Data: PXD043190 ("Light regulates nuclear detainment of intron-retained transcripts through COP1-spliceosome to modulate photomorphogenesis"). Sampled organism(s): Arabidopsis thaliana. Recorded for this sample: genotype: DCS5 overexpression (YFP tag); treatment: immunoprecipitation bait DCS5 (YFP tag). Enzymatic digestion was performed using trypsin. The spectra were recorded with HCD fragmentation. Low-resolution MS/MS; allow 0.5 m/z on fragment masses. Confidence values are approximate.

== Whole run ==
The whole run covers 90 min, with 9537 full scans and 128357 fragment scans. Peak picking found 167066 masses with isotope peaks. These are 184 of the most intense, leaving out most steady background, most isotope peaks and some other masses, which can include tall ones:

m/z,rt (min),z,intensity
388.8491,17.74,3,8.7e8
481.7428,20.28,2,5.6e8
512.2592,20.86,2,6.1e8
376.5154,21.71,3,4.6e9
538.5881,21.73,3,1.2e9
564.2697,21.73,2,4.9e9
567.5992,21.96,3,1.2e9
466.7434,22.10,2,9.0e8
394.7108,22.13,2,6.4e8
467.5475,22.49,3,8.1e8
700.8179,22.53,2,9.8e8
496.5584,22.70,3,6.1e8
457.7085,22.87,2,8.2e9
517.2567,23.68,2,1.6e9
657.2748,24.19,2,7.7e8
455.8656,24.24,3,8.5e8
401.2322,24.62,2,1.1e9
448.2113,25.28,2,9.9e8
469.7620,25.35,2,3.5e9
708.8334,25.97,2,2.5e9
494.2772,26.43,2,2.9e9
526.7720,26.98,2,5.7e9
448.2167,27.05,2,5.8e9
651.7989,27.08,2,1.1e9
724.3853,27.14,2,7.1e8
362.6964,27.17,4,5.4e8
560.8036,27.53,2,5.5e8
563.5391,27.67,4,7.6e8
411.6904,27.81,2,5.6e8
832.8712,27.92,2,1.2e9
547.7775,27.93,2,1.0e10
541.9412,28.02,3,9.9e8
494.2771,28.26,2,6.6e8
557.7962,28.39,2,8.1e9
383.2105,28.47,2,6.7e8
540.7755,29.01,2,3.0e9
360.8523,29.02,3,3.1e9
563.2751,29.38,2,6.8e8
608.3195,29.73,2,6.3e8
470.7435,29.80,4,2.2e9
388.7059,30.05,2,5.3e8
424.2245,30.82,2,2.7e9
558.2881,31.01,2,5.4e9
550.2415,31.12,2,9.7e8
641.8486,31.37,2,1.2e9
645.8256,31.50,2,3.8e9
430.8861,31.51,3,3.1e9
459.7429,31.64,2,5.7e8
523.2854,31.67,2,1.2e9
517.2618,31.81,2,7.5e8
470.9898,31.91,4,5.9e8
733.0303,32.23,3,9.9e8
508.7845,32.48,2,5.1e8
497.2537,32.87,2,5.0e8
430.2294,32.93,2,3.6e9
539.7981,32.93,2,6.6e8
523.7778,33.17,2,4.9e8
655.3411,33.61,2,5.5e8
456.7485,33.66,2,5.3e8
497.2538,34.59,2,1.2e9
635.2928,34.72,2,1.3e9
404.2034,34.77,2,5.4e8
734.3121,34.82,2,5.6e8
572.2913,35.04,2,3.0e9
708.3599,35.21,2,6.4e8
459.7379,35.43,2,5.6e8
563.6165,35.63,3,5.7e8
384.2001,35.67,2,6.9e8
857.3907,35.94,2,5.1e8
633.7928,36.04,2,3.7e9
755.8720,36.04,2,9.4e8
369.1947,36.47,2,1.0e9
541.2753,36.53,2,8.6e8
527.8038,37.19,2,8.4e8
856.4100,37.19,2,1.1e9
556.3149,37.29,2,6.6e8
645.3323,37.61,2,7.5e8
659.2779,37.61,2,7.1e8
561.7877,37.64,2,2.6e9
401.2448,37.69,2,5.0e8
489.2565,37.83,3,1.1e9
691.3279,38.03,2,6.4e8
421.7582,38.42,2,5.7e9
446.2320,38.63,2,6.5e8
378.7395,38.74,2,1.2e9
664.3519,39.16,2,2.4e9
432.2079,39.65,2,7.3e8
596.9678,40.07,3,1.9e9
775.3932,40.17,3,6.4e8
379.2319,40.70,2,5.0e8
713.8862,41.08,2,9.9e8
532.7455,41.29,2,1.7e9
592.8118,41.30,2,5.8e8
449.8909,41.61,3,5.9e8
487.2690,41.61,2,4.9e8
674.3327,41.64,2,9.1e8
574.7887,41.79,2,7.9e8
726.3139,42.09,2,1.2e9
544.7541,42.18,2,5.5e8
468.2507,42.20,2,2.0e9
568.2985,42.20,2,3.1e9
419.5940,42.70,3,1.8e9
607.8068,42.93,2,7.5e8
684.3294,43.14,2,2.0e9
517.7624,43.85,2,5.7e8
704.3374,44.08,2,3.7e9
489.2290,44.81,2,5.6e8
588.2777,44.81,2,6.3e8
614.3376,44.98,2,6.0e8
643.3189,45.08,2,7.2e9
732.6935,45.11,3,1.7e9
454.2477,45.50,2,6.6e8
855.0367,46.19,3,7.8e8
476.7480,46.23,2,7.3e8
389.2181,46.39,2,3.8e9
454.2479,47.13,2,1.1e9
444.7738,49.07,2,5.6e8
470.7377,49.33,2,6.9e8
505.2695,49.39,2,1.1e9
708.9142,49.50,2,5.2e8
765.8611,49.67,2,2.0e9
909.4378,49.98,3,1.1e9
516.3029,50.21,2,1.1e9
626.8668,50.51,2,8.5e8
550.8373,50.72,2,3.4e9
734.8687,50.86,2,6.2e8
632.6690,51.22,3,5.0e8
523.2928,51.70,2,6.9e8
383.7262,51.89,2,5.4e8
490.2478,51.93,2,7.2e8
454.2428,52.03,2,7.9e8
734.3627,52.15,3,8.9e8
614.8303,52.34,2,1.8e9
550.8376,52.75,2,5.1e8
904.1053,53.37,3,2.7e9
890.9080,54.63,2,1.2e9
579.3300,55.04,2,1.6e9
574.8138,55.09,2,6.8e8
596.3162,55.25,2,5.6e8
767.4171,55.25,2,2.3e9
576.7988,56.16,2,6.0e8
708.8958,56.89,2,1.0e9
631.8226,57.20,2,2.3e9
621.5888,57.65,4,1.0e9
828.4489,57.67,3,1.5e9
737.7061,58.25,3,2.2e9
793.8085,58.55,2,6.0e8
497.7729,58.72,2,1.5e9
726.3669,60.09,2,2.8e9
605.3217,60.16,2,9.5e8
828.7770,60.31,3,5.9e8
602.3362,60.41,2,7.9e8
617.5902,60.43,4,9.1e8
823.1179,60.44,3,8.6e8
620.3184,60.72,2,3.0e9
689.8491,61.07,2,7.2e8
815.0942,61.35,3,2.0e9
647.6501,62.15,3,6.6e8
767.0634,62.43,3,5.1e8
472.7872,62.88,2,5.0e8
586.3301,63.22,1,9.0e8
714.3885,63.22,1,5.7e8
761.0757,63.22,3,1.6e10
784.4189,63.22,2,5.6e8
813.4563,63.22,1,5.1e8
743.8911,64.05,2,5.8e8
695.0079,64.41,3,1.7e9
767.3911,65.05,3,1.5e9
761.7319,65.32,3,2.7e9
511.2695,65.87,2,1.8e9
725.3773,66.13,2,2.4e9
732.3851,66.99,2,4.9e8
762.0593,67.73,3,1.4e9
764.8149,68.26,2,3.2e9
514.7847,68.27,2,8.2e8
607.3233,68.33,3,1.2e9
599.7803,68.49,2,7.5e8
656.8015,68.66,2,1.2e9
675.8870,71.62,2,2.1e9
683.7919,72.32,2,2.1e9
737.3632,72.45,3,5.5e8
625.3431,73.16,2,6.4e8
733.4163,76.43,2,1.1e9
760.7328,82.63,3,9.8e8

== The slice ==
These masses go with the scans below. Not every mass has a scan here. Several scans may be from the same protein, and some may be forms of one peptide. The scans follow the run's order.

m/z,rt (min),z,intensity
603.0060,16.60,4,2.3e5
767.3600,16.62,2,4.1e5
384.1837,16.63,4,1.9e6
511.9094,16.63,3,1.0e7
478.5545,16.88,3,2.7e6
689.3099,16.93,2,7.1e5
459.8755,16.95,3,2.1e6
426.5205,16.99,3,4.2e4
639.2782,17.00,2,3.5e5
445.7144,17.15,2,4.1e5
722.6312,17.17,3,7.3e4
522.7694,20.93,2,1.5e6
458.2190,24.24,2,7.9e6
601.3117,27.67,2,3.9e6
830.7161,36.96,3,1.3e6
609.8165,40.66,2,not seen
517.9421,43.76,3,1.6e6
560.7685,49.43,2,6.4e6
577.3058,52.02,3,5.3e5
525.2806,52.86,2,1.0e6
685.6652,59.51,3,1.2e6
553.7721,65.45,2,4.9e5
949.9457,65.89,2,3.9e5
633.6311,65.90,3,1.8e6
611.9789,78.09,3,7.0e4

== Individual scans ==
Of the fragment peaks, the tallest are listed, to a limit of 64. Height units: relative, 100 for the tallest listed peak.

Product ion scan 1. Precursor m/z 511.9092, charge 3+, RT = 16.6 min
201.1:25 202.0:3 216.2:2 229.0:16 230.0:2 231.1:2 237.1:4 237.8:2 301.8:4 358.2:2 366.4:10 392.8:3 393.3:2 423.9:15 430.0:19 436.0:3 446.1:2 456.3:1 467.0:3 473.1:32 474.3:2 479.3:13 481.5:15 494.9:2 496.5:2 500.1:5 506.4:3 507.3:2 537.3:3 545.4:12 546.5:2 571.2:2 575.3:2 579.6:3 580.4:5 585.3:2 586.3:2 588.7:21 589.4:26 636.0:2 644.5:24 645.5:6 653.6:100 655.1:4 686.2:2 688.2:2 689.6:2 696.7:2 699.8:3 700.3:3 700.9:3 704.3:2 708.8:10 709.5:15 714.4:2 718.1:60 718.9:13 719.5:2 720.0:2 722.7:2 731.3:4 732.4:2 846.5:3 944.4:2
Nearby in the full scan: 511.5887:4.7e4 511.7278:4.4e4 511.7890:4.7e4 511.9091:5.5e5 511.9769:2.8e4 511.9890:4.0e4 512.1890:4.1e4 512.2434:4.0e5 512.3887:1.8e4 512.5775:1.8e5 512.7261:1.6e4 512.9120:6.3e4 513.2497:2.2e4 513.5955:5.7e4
Peak identities:
  201.1 a2
  229.0 b2
  237.1 y4^2
  301.8 y5^2
  366.4 y6^2
  423.9 y7^2
  430.0 y11-H2O^3
  473.1 y4
  479.3 y12^3
  481.5 y8^2
  545.4 y9^2
  585.3 y5-NH3
  588.7 y10^2
  653.6 y11^2
  708.8 y12-H2O^2
  718.1 y12^2
  731.3 y6
  732.4 y6 isotope
  846.5 y7
Call: VEESKDDEEAARR, probability 99%
From: TSA1-like protein (NAI2, Q9LSB4)

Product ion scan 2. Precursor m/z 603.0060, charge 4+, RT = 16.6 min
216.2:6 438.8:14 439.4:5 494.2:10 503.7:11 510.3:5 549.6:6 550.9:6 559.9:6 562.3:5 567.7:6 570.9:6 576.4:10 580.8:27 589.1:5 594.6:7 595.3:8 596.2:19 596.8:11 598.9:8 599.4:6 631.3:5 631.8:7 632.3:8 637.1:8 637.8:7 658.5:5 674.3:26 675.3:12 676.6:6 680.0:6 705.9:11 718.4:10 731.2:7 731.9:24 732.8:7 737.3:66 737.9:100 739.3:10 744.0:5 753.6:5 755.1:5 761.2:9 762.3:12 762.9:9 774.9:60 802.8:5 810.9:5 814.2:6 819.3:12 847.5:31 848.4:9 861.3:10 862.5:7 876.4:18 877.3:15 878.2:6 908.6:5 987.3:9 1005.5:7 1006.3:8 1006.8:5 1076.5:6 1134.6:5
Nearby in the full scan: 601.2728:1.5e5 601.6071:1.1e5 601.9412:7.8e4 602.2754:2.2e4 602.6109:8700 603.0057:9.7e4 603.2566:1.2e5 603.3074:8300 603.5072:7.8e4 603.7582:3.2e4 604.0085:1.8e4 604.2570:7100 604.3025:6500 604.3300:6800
Peak identities:
  438.8 y8^2
  567.7 y10^2
  596.2 y11^2
  631.8 y12^2
  718.4 y21^3
  737.3 y22^3
  761.2 y15^2
  762.3 y6
  819.3 y7
  847.5 y17^2
  876.4 y8
  987.3 b21-H2O^2 or y9-H2O
  1005.5 y9
  1134.6 y10
Call: AQGDESKGDGDSAGEEGGTENRDK, probability 99%
From: Chaperone protein dnaJ 15 (ATJ15, Q9ZSY2)

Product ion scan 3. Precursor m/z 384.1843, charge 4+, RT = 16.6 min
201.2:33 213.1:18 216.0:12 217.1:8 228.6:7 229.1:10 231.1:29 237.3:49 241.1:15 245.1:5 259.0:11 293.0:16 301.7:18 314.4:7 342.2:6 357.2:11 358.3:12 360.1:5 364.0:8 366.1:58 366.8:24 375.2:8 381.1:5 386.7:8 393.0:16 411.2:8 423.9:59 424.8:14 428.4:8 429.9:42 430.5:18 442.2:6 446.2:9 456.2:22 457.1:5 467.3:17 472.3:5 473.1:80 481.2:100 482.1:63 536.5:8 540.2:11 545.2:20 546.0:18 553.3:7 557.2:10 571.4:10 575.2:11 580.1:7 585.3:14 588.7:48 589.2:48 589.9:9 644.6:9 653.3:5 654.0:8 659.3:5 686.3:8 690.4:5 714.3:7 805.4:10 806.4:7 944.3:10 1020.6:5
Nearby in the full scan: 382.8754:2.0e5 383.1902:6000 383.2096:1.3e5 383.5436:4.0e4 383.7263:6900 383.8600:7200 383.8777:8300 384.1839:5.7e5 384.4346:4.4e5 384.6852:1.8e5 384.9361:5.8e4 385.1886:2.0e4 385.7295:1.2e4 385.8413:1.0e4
Same neutral mass as scan 1, in a different charge state and at about the same time. Shared peaks include scan 1's y4, y4^2, y5^2, y6^2, y7^2, y8^2, y10^2 and y11^2.
Peak identities:
  201.2 a2
  229.1 b2
  237.3 y4^2
  301.7 y5^2
  358.3 b3
  364.0 y9^3
  366.1 y6^2
  423.9 y7^2
  456.2 y4-NH3
  457.1 y4-NH3 isotope
  472.3 y8-H2O^2
  473.1 y4
  481.2 y8^2
  545.2 y9^2 or a5
  585.3 y5-NH3
  589.2 y10^2
  653.3 y11^2
  714.3 y6-NH3
Call: VEESKDDEEAARR, probability 99%
From: TSA1-like protein (NAI2, Q9LSB4)

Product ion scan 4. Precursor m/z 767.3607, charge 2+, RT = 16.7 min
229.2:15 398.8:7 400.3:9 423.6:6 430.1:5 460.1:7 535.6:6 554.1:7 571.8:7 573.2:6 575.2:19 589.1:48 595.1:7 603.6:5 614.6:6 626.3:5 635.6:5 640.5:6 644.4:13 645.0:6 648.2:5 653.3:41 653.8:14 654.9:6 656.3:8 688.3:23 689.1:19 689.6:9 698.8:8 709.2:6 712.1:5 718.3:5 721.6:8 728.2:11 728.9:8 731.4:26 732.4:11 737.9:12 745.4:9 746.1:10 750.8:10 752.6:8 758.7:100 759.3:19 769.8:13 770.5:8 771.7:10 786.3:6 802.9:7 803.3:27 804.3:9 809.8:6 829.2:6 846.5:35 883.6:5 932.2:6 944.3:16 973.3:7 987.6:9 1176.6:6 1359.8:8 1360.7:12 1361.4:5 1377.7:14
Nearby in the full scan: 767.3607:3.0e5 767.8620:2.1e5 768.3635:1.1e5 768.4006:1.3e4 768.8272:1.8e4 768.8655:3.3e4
Same neutral mass as scan 1, at another charge and at about the same time. Shared peaks include scan 1's b2, y6, y7, y7^2, y10^2 and y11^2.
Peak identities:
  229.2 b2
  423.6 y7^2
  573.2 b5
  589.1 y10^2
  644.4 y11-H2O^2
  653.3 y11^2
  688.3 b6
  731.4 y6
  732.4 y6 isotope
  758.7 prec-H2O^2
  786.3 b7-NH3
  803.3 b7
  804.3 b7 isotope
  846.5 y7
  944.3 y8-NH3
  1176.6 y10
Call: VEESKDDEEAARR, probability 99%
From: TSA1-like protein (NAI2, Q9LSB4)

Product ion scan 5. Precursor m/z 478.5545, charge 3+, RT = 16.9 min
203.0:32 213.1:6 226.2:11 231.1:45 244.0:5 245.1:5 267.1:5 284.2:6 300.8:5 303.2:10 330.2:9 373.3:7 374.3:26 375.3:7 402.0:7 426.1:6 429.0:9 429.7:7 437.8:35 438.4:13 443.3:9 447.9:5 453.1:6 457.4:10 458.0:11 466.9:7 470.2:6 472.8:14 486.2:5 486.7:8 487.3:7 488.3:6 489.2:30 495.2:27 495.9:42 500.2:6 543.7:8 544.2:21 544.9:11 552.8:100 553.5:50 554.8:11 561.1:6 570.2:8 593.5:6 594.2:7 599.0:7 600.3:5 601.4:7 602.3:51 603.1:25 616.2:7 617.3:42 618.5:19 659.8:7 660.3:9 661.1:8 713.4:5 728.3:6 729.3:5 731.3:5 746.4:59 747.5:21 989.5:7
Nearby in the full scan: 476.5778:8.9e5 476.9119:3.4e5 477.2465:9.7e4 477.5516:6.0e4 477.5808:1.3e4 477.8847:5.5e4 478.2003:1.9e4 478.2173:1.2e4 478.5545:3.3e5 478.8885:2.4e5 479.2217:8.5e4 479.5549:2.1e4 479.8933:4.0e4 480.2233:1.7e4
Peak identities:
  203.0 a2
  213.1 b2-H2O
  231.1 b2
  303.2 y2
  330.2 b3
  374.3 y3
  375.3 y3 isotope
  437.8 y7^2
  472.8 prec-H2O^3
  489.2 y4
  495.2 y8^2
  552.8 y9^2
  600.3 y5-NH3
  602.3 y10^2
  617.3 y5
  618.5 y5 isotope
  659.8 y11^2
  746.4 y6
  747.5 y6 isotope
  989.5 y8
Call: DDVDDKEQDAKR, probability 99%
From: TSA1-like protein (NAI2, Q9LSB4)

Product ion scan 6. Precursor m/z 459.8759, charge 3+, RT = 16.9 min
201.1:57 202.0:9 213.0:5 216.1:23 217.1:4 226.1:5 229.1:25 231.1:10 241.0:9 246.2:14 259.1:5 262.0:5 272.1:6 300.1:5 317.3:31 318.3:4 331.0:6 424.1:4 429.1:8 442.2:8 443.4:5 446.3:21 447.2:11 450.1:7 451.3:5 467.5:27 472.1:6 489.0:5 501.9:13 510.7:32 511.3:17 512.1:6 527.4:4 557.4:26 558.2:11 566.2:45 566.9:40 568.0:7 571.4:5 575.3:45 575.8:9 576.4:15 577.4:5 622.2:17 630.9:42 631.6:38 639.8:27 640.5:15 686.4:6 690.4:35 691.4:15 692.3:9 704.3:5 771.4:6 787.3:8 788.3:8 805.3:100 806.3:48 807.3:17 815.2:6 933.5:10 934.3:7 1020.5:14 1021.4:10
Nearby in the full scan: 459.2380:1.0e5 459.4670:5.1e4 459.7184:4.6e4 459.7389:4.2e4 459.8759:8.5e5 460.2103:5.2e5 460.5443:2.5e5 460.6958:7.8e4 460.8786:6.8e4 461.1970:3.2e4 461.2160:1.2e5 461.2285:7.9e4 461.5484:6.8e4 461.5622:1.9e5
Relative to scan 1, this peptide measures about 156.10 Da lighter. Shared peaks include scan 1's b2. Shifted by that mass, divided by the ion's charge: that scan's y4 to 317.3 (y3 here), y6 to 575.3 (y5 here), y7 to 690.4 (y6 here), y9^2 to 467.5 (y8^2 here), y10^2 to 510.7 (y9^2 here).
Peak identities:
  201.1 a2
  229.1 b2
  246.2 y2
  300.1 y3-NH3
  317.3 y3
  446.3 y4
  467.5 y8^2
  501.9 y9-H2O^2
  510.7 y9^2
  557.4 y5-H2O
  566.9 b10^2
  575.3 y5
  639.8 y11^2
  690.4 y6
  691.4 y6 isotope
  787.3 y7-H2O
  805.3 y7
  806.3 y7 isotope
  933.5 y8
  934.3 y8 isotope
  1020.5 y9
  1021.4 y9 isotope
Call: VEESKDDEEAAR, probability 99%
From: TSA1-like protein (NAI2, Q9LSB4)

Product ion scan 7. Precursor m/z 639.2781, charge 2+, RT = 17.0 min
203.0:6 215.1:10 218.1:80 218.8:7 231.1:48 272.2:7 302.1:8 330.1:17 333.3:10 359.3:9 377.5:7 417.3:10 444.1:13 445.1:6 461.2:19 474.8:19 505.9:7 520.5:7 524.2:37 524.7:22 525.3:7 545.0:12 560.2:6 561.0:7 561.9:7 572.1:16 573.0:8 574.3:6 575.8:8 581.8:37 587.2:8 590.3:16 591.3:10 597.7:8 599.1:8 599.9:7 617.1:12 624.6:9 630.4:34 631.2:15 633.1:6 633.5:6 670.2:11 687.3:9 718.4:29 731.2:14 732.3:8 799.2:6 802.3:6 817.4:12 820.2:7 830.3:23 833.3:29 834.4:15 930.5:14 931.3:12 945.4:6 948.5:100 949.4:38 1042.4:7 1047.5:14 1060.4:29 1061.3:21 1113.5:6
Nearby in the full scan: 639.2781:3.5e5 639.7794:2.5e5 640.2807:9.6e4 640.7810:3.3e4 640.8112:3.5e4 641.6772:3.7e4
Compared with scan 5, this peptide measures about 156.10 Da lighter. The peaks in common include that scan's b2 and b3. Shifted by that mass: scan 5's y3 to 218.1 (y2 here), y4 to 333.3 (y3 here), y5 to 461.2 (y4 here), y6 to 590.3 (y5 here), y8 to 833.3 (y7 here).
Peak identities:
  203.0 a2
  218.1 y2
  231.1 b2
  302.1 a3
  330.1 b3
  333.3 y3
  417.3 y7^2
  444.1 y4-NH3
  445.1 b4
  461.2 y4
  474.8 y8^2
  524.2 y9^2
  560.2 b5
  581.8 y10^2
  590.3 y5
  630.4 prec-H2O^2
  670.2 b6-H2O
  718.4 y6
  799.2 b7-H2O
  817.4 b7
  833.3 y7
  834.4 y7 isotope
  930.5 y8-H2O
  945.4 b8
  948.5 y8
  949.4 y8 isotope
  1042.4 b9-H2O
  1047.5 y9
  1060.4 b9
  1061.3 b9 isotope
  1113.5 b10-H2O
Call: DDVDDKEQDAK, probability 99%
From: TSA1-like protein (NAI2, Q9LSB4)

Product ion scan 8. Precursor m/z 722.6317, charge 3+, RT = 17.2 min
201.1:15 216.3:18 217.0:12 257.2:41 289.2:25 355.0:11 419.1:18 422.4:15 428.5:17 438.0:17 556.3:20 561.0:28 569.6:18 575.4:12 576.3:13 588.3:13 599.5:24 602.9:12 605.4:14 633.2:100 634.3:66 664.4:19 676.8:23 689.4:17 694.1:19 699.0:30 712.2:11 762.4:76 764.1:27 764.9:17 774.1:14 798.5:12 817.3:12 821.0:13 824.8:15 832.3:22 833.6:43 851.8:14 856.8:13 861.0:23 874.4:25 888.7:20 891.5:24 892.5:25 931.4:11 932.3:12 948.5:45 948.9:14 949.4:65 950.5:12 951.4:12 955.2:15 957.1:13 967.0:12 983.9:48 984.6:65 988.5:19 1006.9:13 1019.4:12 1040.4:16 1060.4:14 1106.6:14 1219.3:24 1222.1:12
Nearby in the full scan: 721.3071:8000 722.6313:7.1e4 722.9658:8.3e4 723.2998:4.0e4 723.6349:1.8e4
Against scan 2, the neutral mass is about 243.12 Da lighter. Moved by the same mass: scan 2's y7 to 576.3 (y5 here), y8 to 633.2 (y6 here), y9 to 762.4 (y7 here), y10 to 891.5 (y8 here).
Peak identities:
  257.2 b3
  289.2 y2
  556.3 y17^3
  576.3 y5
  588.3 b6
  633.2 y6
  699.0 y21^3
  762.4 y7
  833.6 y17^2
  891.5 y8
  931.4 y9-NH3
  948.5 y9
  983.9 y20^2
  1019.4 y10
  1106.6 y11
Call: AQGDESKGDGDSAGEEGGTENR, probability 99%
From: Chaperone protein dnaJ 15 (ATJ15, Q9ZSY2)

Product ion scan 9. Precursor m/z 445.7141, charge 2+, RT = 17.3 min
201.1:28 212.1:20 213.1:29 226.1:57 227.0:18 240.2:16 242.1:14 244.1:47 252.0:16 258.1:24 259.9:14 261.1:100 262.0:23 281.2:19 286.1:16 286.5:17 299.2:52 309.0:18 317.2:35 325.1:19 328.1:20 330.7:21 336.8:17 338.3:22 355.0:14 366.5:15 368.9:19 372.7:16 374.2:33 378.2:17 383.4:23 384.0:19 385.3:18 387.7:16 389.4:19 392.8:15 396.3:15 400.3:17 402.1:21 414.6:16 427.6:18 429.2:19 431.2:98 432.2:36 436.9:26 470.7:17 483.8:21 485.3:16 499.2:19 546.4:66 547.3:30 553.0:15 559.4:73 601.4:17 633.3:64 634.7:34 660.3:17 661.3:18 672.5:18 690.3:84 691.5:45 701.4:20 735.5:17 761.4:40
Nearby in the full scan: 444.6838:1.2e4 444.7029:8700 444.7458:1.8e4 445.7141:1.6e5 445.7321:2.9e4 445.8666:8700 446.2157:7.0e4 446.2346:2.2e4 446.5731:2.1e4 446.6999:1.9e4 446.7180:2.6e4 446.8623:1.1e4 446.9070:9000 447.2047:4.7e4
Peak identities:
  201.1 b2
  240.2 b3-H2O
  258.1 b3
  261.1 y2
  317.2 y6^2
  374.2 y3
  431.2 y4
  432.2 y4 isotope
  436.9 prec-H2O^2
  499.2 b6-H2O
  546.4 y5
  547.3 y5 isotope
  633.3 y6
  690.3 y7
  691.5 y7 isotope
  761.4 y8
Call: EAGSDGINK, probability 99%
From: TSA1-like protein (NAI2, Q9LSB4)

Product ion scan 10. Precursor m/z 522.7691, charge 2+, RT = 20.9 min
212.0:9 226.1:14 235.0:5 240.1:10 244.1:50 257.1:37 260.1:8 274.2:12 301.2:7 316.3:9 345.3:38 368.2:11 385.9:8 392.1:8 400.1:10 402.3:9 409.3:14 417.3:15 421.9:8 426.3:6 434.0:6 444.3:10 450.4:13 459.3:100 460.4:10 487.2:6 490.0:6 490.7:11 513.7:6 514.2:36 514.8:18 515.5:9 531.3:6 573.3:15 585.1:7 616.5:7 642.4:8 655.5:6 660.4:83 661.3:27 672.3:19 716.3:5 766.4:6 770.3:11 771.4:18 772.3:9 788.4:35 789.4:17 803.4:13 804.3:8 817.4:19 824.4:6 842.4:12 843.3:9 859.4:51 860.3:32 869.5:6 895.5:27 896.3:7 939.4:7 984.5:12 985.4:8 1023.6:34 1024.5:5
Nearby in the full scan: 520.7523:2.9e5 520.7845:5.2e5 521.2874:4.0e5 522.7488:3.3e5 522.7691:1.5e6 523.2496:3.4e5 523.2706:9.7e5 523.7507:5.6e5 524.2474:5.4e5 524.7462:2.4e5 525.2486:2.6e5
Peak identities:
  226.1 y2-H2O
  240.1 b3-NH3
  244.1 y2
  257.1 b3
  345.3 y3
  368.2 b4-NH3
  426.3 y4-H2O
  444.3 y4
  487.2 y9^2
  514.2 prec-H2O^2
  573.3 y5
  660.4 y6
  661.3 y6 isotope
  672.3 a7
  771.4 y7-NH3
  772.3 y7-NH3 isotope
  788.4 y7
  789.4 y7 isotope
  842.4 y8-NH3
  843.3 y8-NH3 isotope
  859.4 y8
  860.3 y8 isotope
Call: ANAQSEVTPK, probability 99%
From: Glutamate decarboxylase (AT9943_LOCUS11328, A0A7G2ER20)

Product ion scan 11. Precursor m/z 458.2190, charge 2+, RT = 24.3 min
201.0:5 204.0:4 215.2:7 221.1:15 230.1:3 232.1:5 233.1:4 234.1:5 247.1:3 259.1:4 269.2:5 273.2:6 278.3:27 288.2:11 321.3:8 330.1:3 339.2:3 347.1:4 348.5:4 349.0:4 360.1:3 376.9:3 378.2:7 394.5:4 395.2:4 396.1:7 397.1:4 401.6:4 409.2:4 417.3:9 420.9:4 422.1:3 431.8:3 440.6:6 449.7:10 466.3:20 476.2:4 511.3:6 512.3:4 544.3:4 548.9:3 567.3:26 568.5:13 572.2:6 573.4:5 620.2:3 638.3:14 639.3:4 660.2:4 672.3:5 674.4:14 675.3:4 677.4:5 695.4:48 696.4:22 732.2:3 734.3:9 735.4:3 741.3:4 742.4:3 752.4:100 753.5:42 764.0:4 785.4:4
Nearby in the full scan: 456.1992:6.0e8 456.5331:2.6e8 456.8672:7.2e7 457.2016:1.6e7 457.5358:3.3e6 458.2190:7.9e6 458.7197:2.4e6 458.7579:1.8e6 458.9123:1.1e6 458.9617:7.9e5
Peak identities:
  221.1 b2
  278.3 b3
  378.2 y3-NH3
  395.2 y3
  466.3 y4
  567.3 y5
  638.3 y6
  639.3 y6 isotope
  677.4 y7-H2O
  695.4 y7
  696.4 y7 isotope
  734.3 y8-H2O
  741.3 b8
  752.4 y8
  753.5 y8 isotope
Call: YGGATAGYR, probability 99%
From: Glutamate decarboxylase (AT9943_LOCUS11328, A0A7G2ER20)

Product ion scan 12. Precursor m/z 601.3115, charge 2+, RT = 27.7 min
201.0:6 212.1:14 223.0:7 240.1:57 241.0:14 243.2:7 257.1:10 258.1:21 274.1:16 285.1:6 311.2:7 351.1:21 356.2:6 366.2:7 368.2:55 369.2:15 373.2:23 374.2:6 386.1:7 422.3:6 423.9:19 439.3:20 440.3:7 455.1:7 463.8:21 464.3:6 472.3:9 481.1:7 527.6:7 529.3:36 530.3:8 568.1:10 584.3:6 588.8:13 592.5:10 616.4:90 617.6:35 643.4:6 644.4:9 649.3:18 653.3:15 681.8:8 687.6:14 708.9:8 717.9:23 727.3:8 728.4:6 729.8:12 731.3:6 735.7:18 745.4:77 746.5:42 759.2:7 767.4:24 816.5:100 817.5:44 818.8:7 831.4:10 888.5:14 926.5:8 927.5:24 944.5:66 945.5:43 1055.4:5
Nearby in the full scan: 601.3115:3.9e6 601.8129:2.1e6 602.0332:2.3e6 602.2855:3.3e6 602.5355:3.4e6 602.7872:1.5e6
Peak identities:
  240.1 b2-H2O
  258.1 b2
  274.1 y2
  356.2 y3-NH3
  368.2 b3-H2O
  373.2 y3
  374.2 y3 isotope
  386.1 b3
  439.3 b4-H2O
  463.8 y9-H2O^2
  472.3 y4
  529.3 y5
  530.3 y5 isotope
  592.5 prec-H2O^2
  616.4 y6
  617.6 y6 isotope
  745.4 y7
  746.5 y7 isotope
  816.5 y8
  817.5 y8 isotope
  926.5 y9-H2O
  927.5 y9-NH3
  944.5 y9
  945.5 y9 isotope
  1055.4 y10-NH3
Call: EQQAESGVVVR, probability 99%
From: Chaperone protein dnaJ 15 (ATJ15, Q9ZSY2)

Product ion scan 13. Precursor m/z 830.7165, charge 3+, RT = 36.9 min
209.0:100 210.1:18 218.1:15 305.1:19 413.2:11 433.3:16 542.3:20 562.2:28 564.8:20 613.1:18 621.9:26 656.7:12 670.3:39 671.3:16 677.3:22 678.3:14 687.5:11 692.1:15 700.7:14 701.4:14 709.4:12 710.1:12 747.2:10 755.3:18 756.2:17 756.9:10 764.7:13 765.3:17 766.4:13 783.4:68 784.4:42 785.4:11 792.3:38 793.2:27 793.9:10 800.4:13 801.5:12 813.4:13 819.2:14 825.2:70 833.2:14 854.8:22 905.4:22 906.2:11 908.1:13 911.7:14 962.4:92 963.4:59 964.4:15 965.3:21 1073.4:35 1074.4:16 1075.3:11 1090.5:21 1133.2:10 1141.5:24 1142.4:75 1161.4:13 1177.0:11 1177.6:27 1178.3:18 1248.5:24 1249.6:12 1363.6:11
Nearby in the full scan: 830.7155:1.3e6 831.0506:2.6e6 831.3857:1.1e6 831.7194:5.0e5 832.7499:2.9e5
Peak identities:
  209.0 b2
  218.1 y2
  305.1 y3
  413.2 b4
  433.3 y4
  542.3 b5
  562.2 y5
  621.9 b11^2
  670.3 b6
  671.3 b6 isotope
  677.3 y6
  700.7 b13^2
  755.3 a7 or y21-H2O^3
  764.7 b14^2
  783.4 b7
  784.4 b7 isotope
  792.3 y7
  905.4 y8
  906.2 y8 isotope
  962.4 y9
  963.4 y9 isotope
  1073.4 y10-NH3
  1074.4 y10-NH3 isotope
  1090.5 y10
  1141.5 y21^2
  1161.4 y11
  1177.0 y22^2
  1248.5 y12
  1249.6 y12 isotope
  1363.6 y13
Call: HAGFEQLKTDDSAQGLDDEQSAK, probability 99%
From: TSA1-like protein (NAI2, Q9LSB4)

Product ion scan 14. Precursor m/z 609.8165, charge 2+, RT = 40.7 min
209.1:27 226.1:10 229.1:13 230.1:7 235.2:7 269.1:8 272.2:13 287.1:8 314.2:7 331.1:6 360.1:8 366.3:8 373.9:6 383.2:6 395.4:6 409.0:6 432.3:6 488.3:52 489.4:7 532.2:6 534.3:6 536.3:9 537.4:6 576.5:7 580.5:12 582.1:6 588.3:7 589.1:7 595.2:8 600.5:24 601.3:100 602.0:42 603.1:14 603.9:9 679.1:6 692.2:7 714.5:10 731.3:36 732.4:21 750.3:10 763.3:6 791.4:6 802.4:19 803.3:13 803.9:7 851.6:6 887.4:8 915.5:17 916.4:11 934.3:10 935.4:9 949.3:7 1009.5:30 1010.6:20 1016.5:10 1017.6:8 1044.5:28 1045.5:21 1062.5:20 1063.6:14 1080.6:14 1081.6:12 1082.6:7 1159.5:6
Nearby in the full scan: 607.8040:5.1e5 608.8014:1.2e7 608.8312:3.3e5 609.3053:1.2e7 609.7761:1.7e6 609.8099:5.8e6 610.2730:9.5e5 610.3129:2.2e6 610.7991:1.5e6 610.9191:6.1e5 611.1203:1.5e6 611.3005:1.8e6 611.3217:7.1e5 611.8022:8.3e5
Peak identities:
  287.1 y2-NH3
  366.3 b6^2
  488.3 y4
  489.4 y4 isotope
  588.3 a5
  731.3 b6
  732.4 b6 isotope
  802.4 b7
  887.4 a8
  915.5 b8
  916.4 b8 isotope
  934.3 y8
  1016.5 a9
  1044.5 b9
  1062.5 y9
  1063.6 y9 isotope
Call: RQSMLDAIER, probability 60%; alternatively RNSMLEAIER, probability 30%
The evidence is split between these peptides.

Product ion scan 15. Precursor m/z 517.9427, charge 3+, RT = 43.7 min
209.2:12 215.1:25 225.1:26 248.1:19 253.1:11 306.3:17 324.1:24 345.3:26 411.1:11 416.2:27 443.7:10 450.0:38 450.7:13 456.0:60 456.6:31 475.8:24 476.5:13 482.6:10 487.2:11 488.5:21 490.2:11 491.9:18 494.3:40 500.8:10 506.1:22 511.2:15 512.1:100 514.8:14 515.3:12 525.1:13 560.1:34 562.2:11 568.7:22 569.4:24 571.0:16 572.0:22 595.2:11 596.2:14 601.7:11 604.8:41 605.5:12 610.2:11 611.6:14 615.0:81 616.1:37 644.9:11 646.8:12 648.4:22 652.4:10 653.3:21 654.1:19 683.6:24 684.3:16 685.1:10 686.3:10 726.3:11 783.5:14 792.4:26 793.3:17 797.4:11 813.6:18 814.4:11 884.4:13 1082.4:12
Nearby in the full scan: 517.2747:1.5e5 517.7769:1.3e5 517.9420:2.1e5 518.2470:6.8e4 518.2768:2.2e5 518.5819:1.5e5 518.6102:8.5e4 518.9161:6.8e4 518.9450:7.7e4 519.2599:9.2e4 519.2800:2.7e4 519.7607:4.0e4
Peak identities:
  248.1 y2
  324.1 b3
  345.3 y3
  411.1 b4
  416.2 y4
  456.0 y12^3
  494.3 y13^3
  511.2 b9^2
  512.1 prec-H2O^3
  514.8 y9^2
  568.7 b10^2
  604.8 b11^2
  615.0 y11^2
  683.6 y12^2
Call: ADHSILDRLDAPTK, probability 99%
From: Glutamate decarboxylase (AT9943_LOCUS11328, A0A7G2ER20)

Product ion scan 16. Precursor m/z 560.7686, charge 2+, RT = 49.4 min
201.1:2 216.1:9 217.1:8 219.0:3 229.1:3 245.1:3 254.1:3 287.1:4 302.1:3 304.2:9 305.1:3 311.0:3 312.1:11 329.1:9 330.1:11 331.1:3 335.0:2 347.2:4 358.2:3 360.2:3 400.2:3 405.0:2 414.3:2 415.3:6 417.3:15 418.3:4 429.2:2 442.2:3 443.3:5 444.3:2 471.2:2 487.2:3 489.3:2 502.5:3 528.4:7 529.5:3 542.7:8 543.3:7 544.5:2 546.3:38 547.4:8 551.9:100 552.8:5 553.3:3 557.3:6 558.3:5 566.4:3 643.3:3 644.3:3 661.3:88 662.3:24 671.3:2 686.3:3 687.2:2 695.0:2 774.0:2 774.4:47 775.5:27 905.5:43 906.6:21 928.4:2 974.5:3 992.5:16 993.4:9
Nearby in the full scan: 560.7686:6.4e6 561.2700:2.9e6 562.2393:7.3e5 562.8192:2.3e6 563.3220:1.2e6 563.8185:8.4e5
Peak identities:
  216.1 b2
  287.1 y2-NH3
  304.2 y2
  329.1 b3-H2O
  330.1 b3-NH3
  347.2 b3
  400.2 y3-NH3
  417.3 y3
  418.3 y3 isotope
  442.2 b4-H2O
  443.3 b4-NH3
  528.4 y4-H2O
  529.5 y4-H2O isotope
  546.3 y4
  547.4 y4 isotope
  551.9 prec-H2O^2
  557.3 b5-H2O
  643.3 y5-H2O
  644.3 y5-NH3
  661.3 y5
  662.3 y5 isotope
  686.3 b6-H2O
  774.4 y6
  775.5 y6 isotope
  905.5 y7
  906.6 y7 isotope
  928.4 b8-H2O
  974.5 y8-H2O
  992.5 y8
  993.4 y8 isotope
Call: QSMLDEIER, probability 99%
From: TSA1-like protein (NAI2, Q9LSB4)

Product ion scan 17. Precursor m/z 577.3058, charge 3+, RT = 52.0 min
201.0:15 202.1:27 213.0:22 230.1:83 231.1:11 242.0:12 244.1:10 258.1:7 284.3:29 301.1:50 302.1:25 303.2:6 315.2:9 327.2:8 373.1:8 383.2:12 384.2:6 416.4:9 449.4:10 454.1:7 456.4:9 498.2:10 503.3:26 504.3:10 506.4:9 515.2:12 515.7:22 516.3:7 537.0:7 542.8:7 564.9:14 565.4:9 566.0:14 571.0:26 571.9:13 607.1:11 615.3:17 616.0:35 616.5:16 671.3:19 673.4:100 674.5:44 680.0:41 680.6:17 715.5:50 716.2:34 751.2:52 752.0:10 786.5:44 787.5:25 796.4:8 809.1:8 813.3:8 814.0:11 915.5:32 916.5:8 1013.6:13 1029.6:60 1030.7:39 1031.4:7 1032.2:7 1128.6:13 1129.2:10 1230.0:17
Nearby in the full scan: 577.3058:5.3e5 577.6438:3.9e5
Peak identities:
  202.1 a2
  213.0 b2-NH3
  230.1 b2
  301.1 b3
  303.2 y2
  416.4 y3
  449.4 y8-H2O^2
  503.3 y4
  504.3 y4 isotope
  506.4 y9-H2O^2
  515.7 y9^2
  564.9 y10^2
  615.3 y11^2
  616.5 y5
  673.4 y6
  674.5 y6 isotope
  680.0 y12^2
  715.5 y13^2
  751.2 y14^2
  786.5 y7
  787.5 y7 isotope
  915.5 y8
  916.5 y8 isotope
  1029.6 y9
  1030.7 y9 isotope
  1128.6 y10
Call: NDAAETVNEIGLSIKR, probability 99%
From: Glutamate decarboxylase (AT9943_LOCUS11328, A0A7G2ER20)

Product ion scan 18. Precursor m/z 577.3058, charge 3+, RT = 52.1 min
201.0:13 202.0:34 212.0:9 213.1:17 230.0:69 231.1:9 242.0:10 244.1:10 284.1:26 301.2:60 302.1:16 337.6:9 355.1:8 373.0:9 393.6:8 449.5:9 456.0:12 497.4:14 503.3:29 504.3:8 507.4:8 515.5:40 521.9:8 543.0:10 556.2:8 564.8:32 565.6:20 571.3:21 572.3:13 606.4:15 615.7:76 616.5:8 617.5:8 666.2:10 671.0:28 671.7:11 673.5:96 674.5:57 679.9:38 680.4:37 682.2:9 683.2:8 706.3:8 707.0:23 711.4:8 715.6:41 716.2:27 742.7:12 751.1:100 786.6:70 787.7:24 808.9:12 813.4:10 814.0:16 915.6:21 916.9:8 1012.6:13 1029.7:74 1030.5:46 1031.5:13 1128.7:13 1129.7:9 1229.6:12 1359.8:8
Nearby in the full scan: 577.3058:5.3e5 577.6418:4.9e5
The same precursor as scan 17 and at about the same time. Recurring here: scan 17's y9, y9^2, y10, y10^2, y11^2, y12^2, y13^2 and y14^2.
Peak identities:
  202.0 a2
  212.0 b2-H2O
  213.1 b2-NH3
  230.0 b2
  284.1 b3-NH3
  301.2 b3
  355.1 b4-NH3
  449.5 y8-H2O^2
  503.3 y4
  504.3 y4 isotope
  515.5 y9^2
  564.8 y10^2
  571.3 prec-H2O^3
  615.7 y11^2
  616.5 y5
  671.0 y12-H2O^2
  673.5 y6
  679.9 y12^2
  715.6 y13^2
  751.1 y14^2
  786.6 y7
  787.7 y7 isotope
  808.9 y15^2
  915.6 y8
  1029.7 y9
  1030.5 y9 isotope
  1128.7 y10
  1129.7 y10 isotope
Call: NDAAETVNEIGLSIKR, probability 99%
From: Glutamate decarboxylase (AT9943_LOCUS11328, A0A7G2ER20)

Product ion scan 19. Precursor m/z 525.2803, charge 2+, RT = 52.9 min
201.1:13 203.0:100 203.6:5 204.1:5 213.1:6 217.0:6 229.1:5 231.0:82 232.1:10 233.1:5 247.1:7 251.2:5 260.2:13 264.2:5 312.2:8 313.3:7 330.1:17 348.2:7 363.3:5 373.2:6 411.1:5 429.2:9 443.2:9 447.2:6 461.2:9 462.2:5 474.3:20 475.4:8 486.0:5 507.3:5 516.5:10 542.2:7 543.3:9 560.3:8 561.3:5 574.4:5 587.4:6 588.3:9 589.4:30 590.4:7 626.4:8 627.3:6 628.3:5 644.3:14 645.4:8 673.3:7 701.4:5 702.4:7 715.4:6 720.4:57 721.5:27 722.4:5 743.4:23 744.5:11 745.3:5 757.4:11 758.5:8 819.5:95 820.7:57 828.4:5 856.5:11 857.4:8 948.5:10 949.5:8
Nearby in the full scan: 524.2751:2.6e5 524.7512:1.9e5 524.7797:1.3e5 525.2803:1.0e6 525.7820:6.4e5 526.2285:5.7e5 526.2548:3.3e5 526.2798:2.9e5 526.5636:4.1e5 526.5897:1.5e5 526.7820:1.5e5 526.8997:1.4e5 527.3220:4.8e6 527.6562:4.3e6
Peak identities:
  203.0 a2
  213.1 b2-H2O
  231.0 b2
  260.2 y2
  312.2 b3-H2O
  330.1 b3
  373.2 y3
  443.2 b4-H2O
  461.2 b4
  474.3 y4
  475.4 y4 isotope
  516.5 prec-H2O^2
  589.4 y5
  590.4 y5 isotope
  702.4 y6-H2O
  720.4 y6
  721.5 y6 isotope
  819.5 y7
  820.7 y7 isotope
  948.5 y8
Call: TEVMDTLLK, probability 99%
From: Tubulin-folding cofactor D (TFCD, Q8L5R3)

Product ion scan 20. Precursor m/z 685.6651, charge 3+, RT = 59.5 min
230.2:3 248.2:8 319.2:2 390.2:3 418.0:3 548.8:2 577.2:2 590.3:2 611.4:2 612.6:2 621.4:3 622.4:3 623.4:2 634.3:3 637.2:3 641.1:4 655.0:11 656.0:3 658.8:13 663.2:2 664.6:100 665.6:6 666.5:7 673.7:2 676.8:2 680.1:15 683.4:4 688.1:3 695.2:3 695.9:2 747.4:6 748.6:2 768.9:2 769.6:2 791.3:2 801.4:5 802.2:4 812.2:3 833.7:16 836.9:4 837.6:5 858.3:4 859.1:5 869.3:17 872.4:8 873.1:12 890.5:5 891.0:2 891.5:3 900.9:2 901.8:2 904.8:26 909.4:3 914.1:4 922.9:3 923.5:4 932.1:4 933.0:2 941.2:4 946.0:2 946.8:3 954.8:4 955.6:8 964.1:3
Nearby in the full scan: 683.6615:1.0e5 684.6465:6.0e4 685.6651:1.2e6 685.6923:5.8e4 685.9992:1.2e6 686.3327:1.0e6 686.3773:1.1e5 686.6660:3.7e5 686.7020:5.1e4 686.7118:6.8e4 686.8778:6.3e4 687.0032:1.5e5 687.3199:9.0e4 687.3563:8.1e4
Peak identities:
  230.2 y2-H2O
  248.2 y2
  319.2 y3
  390.2 y4
  655.0 y11^2
  666.5 y6
  680.1 prec-H2O^3
  747.4 b6
  748.6 b6 isotope
  833.7 b13^2 or y14-H2O^2
  869.3 b14^2
  904.8 b15^2
Call: RQSM(ox)LDEIERDFEAATK, probability 99%
From: TSA1-like protein (NAI2, Q9LSB4)

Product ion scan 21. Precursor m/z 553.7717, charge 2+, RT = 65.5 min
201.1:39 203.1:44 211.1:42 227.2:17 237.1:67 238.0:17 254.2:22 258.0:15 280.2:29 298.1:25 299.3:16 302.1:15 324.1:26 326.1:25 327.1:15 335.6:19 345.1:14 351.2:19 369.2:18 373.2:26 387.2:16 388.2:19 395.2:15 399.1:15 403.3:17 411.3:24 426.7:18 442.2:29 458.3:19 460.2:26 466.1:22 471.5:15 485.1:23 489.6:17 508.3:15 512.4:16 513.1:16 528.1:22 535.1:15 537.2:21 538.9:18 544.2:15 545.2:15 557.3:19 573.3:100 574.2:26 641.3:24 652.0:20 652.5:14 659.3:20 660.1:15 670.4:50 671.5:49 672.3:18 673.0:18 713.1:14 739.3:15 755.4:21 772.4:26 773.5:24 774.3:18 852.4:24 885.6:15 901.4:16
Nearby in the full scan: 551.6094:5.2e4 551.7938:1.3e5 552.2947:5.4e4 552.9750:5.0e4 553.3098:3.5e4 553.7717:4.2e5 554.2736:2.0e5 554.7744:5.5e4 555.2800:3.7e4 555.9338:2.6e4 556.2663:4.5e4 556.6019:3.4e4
Peak identities:
  201.1 b2
  237.1 y2
  254.2 b3-H2O
  324.1 y3
  458.3 b5
  573.3 b6
  574.2 b6 isotope
  670.4 b7
  852.4 b9-H2O
Call: LSAGEDPISAF, probability 98%
From: Glutamate decarboxylase (AT9943_LOCUS11328, A0A7G2ER20)

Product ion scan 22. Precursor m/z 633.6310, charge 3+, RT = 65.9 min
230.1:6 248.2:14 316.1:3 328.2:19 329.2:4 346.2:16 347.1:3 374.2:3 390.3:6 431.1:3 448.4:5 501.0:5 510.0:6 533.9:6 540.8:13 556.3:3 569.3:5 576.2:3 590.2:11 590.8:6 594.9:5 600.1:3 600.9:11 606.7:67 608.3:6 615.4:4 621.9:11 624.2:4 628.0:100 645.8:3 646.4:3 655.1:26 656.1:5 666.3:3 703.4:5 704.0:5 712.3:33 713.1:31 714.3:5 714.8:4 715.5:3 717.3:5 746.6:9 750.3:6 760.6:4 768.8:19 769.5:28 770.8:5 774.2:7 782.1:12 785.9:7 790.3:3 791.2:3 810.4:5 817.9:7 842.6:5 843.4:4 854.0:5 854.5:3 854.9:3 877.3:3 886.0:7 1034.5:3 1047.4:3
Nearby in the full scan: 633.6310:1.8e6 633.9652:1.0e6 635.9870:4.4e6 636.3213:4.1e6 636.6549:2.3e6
Relative to scan 20, this peptide measures about 156.10 Da lighter. Recurring here: scan 20's y2, y4, y6 and y11^2.
Peak identities:
  248.2 y2
  346.2 b3-NH3
  390.3 y4
  533.9 y9^2
  590.2 y10^2
  628.0 prec-H2O^3
  655.1 y11^2
  666.3 y6
  712.3 y12^2
  746.6 b12-H2O^2
  768.8 y13^2
  782.1 b13-H2O^2
  842.6 y14^2
  886.0 y15^2
Call: QSM(ox)LDEIERDFEAATK, probability 99%
From: TSA1-like protein (NAI2, Q9LSB4)

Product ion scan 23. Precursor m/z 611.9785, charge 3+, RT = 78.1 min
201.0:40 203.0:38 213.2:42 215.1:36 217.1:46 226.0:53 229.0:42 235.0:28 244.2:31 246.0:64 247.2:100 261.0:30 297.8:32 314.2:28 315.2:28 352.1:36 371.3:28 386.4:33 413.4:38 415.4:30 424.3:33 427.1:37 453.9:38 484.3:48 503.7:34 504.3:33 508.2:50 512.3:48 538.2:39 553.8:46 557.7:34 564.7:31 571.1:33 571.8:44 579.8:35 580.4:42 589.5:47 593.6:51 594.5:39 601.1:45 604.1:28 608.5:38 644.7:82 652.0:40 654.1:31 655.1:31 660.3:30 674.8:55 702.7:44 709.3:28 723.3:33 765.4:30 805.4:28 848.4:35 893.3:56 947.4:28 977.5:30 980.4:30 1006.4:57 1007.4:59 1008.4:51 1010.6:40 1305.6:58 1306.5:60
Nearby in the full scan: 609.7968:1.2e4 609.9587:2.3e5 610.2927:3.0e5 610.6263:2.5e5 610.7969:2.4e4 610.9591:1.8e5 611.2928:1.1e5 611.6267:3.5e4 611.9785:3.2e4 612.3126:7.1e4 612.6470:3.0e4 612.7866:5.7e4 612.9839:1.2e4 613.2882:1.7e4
Peak identities: no ion series assigned
Call: unassigned

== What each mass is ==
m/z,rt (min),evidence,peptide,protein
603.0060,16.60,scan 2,AQGDESKGDGDSAGEEGGTENRDK,ATJ15
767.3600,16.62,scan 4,VEESKDDEEAARR,NAI2
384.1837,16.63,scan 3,VEESKDDEEAARR,NAI2
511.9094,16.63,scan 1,VEESKDDEEAARR,NAI2
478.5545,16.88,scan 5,DDVDDKEQDAKR,NAI2
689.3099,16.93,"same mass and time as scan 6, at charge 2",VEESKDDEEAAR,NAI2
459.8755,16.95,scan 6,VEESKDDEEAAR,NAI2
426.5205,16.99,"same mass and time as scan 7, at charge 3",DDVDDKEQDAK,NAI2
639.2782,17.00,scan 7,DDVDDKEQDAK,NAI2
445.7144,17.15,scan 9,EAGSDGINK,NAI2
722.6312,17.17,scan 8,AQGDESKGDGDSAGEEGGTENR,ATJ15
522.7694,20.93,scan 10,ANAQSEVTPK,Glutamate decarboxylase (A0A7G2ER20)
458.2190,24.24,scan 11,YGGATAGYR,Glutamate decarboxylase (A0A7G2ER20)
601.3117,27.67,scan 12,EQQAESGVVVR,ATJ15
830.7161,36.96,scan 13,HAGFEQLKTDDSAQGLDDEQSAK,NAI2
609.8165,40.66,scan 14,RQSMLDAIER (uncertain),-
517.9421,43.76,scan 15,ADHSILDRLDAPTK,Glutamate decarboxylase (A0A7G2ER20)
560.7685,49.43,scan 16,QSMLDEIER,NAI2
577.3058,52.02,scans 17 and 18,NDAAETVNEIGLSIKR,Glutamate decarboxylase (A0A7G2ER20)
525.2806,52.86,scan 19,TEVMDTLLK,TFCD
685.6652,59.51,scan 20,RQSM(ox)LDEIERDFEAATK,NAI2
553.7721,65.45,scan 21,LSAGEDPISAF,Glutamate decarboxylase (A0A7G2ER20)
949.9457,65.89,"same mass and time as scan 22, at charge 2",QSM(ox)LDEIERDFEAATK,NAI2
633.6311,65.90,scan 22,QSM(ox)LDEIERDFEAATK,NAI2
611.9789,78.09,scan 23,unassigned,-

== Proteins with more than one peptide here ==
- Scans 1, 3, 4, 5, 6, 7, 9, 13, 16, 20 and 22: 9 peptides of TSA1-like protein (NAI2, Q9LSB4). These scans cover residues 127-148, 163-202 and 291-302 of its 772 residues.
- Scans 2, 8 and 12: 3 peptides of Chaperone protein dnaJ 15 (ATJ15, Q9ZSY2). These scans cover residues 164-174 and 369-392 of its 410 residues.
- Scans 10, 11, 15, 17, 18 and 21: 5 peptides of Glutamate decarboxylase (AT9943_LOCUS11328, A0A7G2ER20). These scans cover residues 341-354, 452-467, 490-499, 515-523 and 540-550 of its 1102 residues.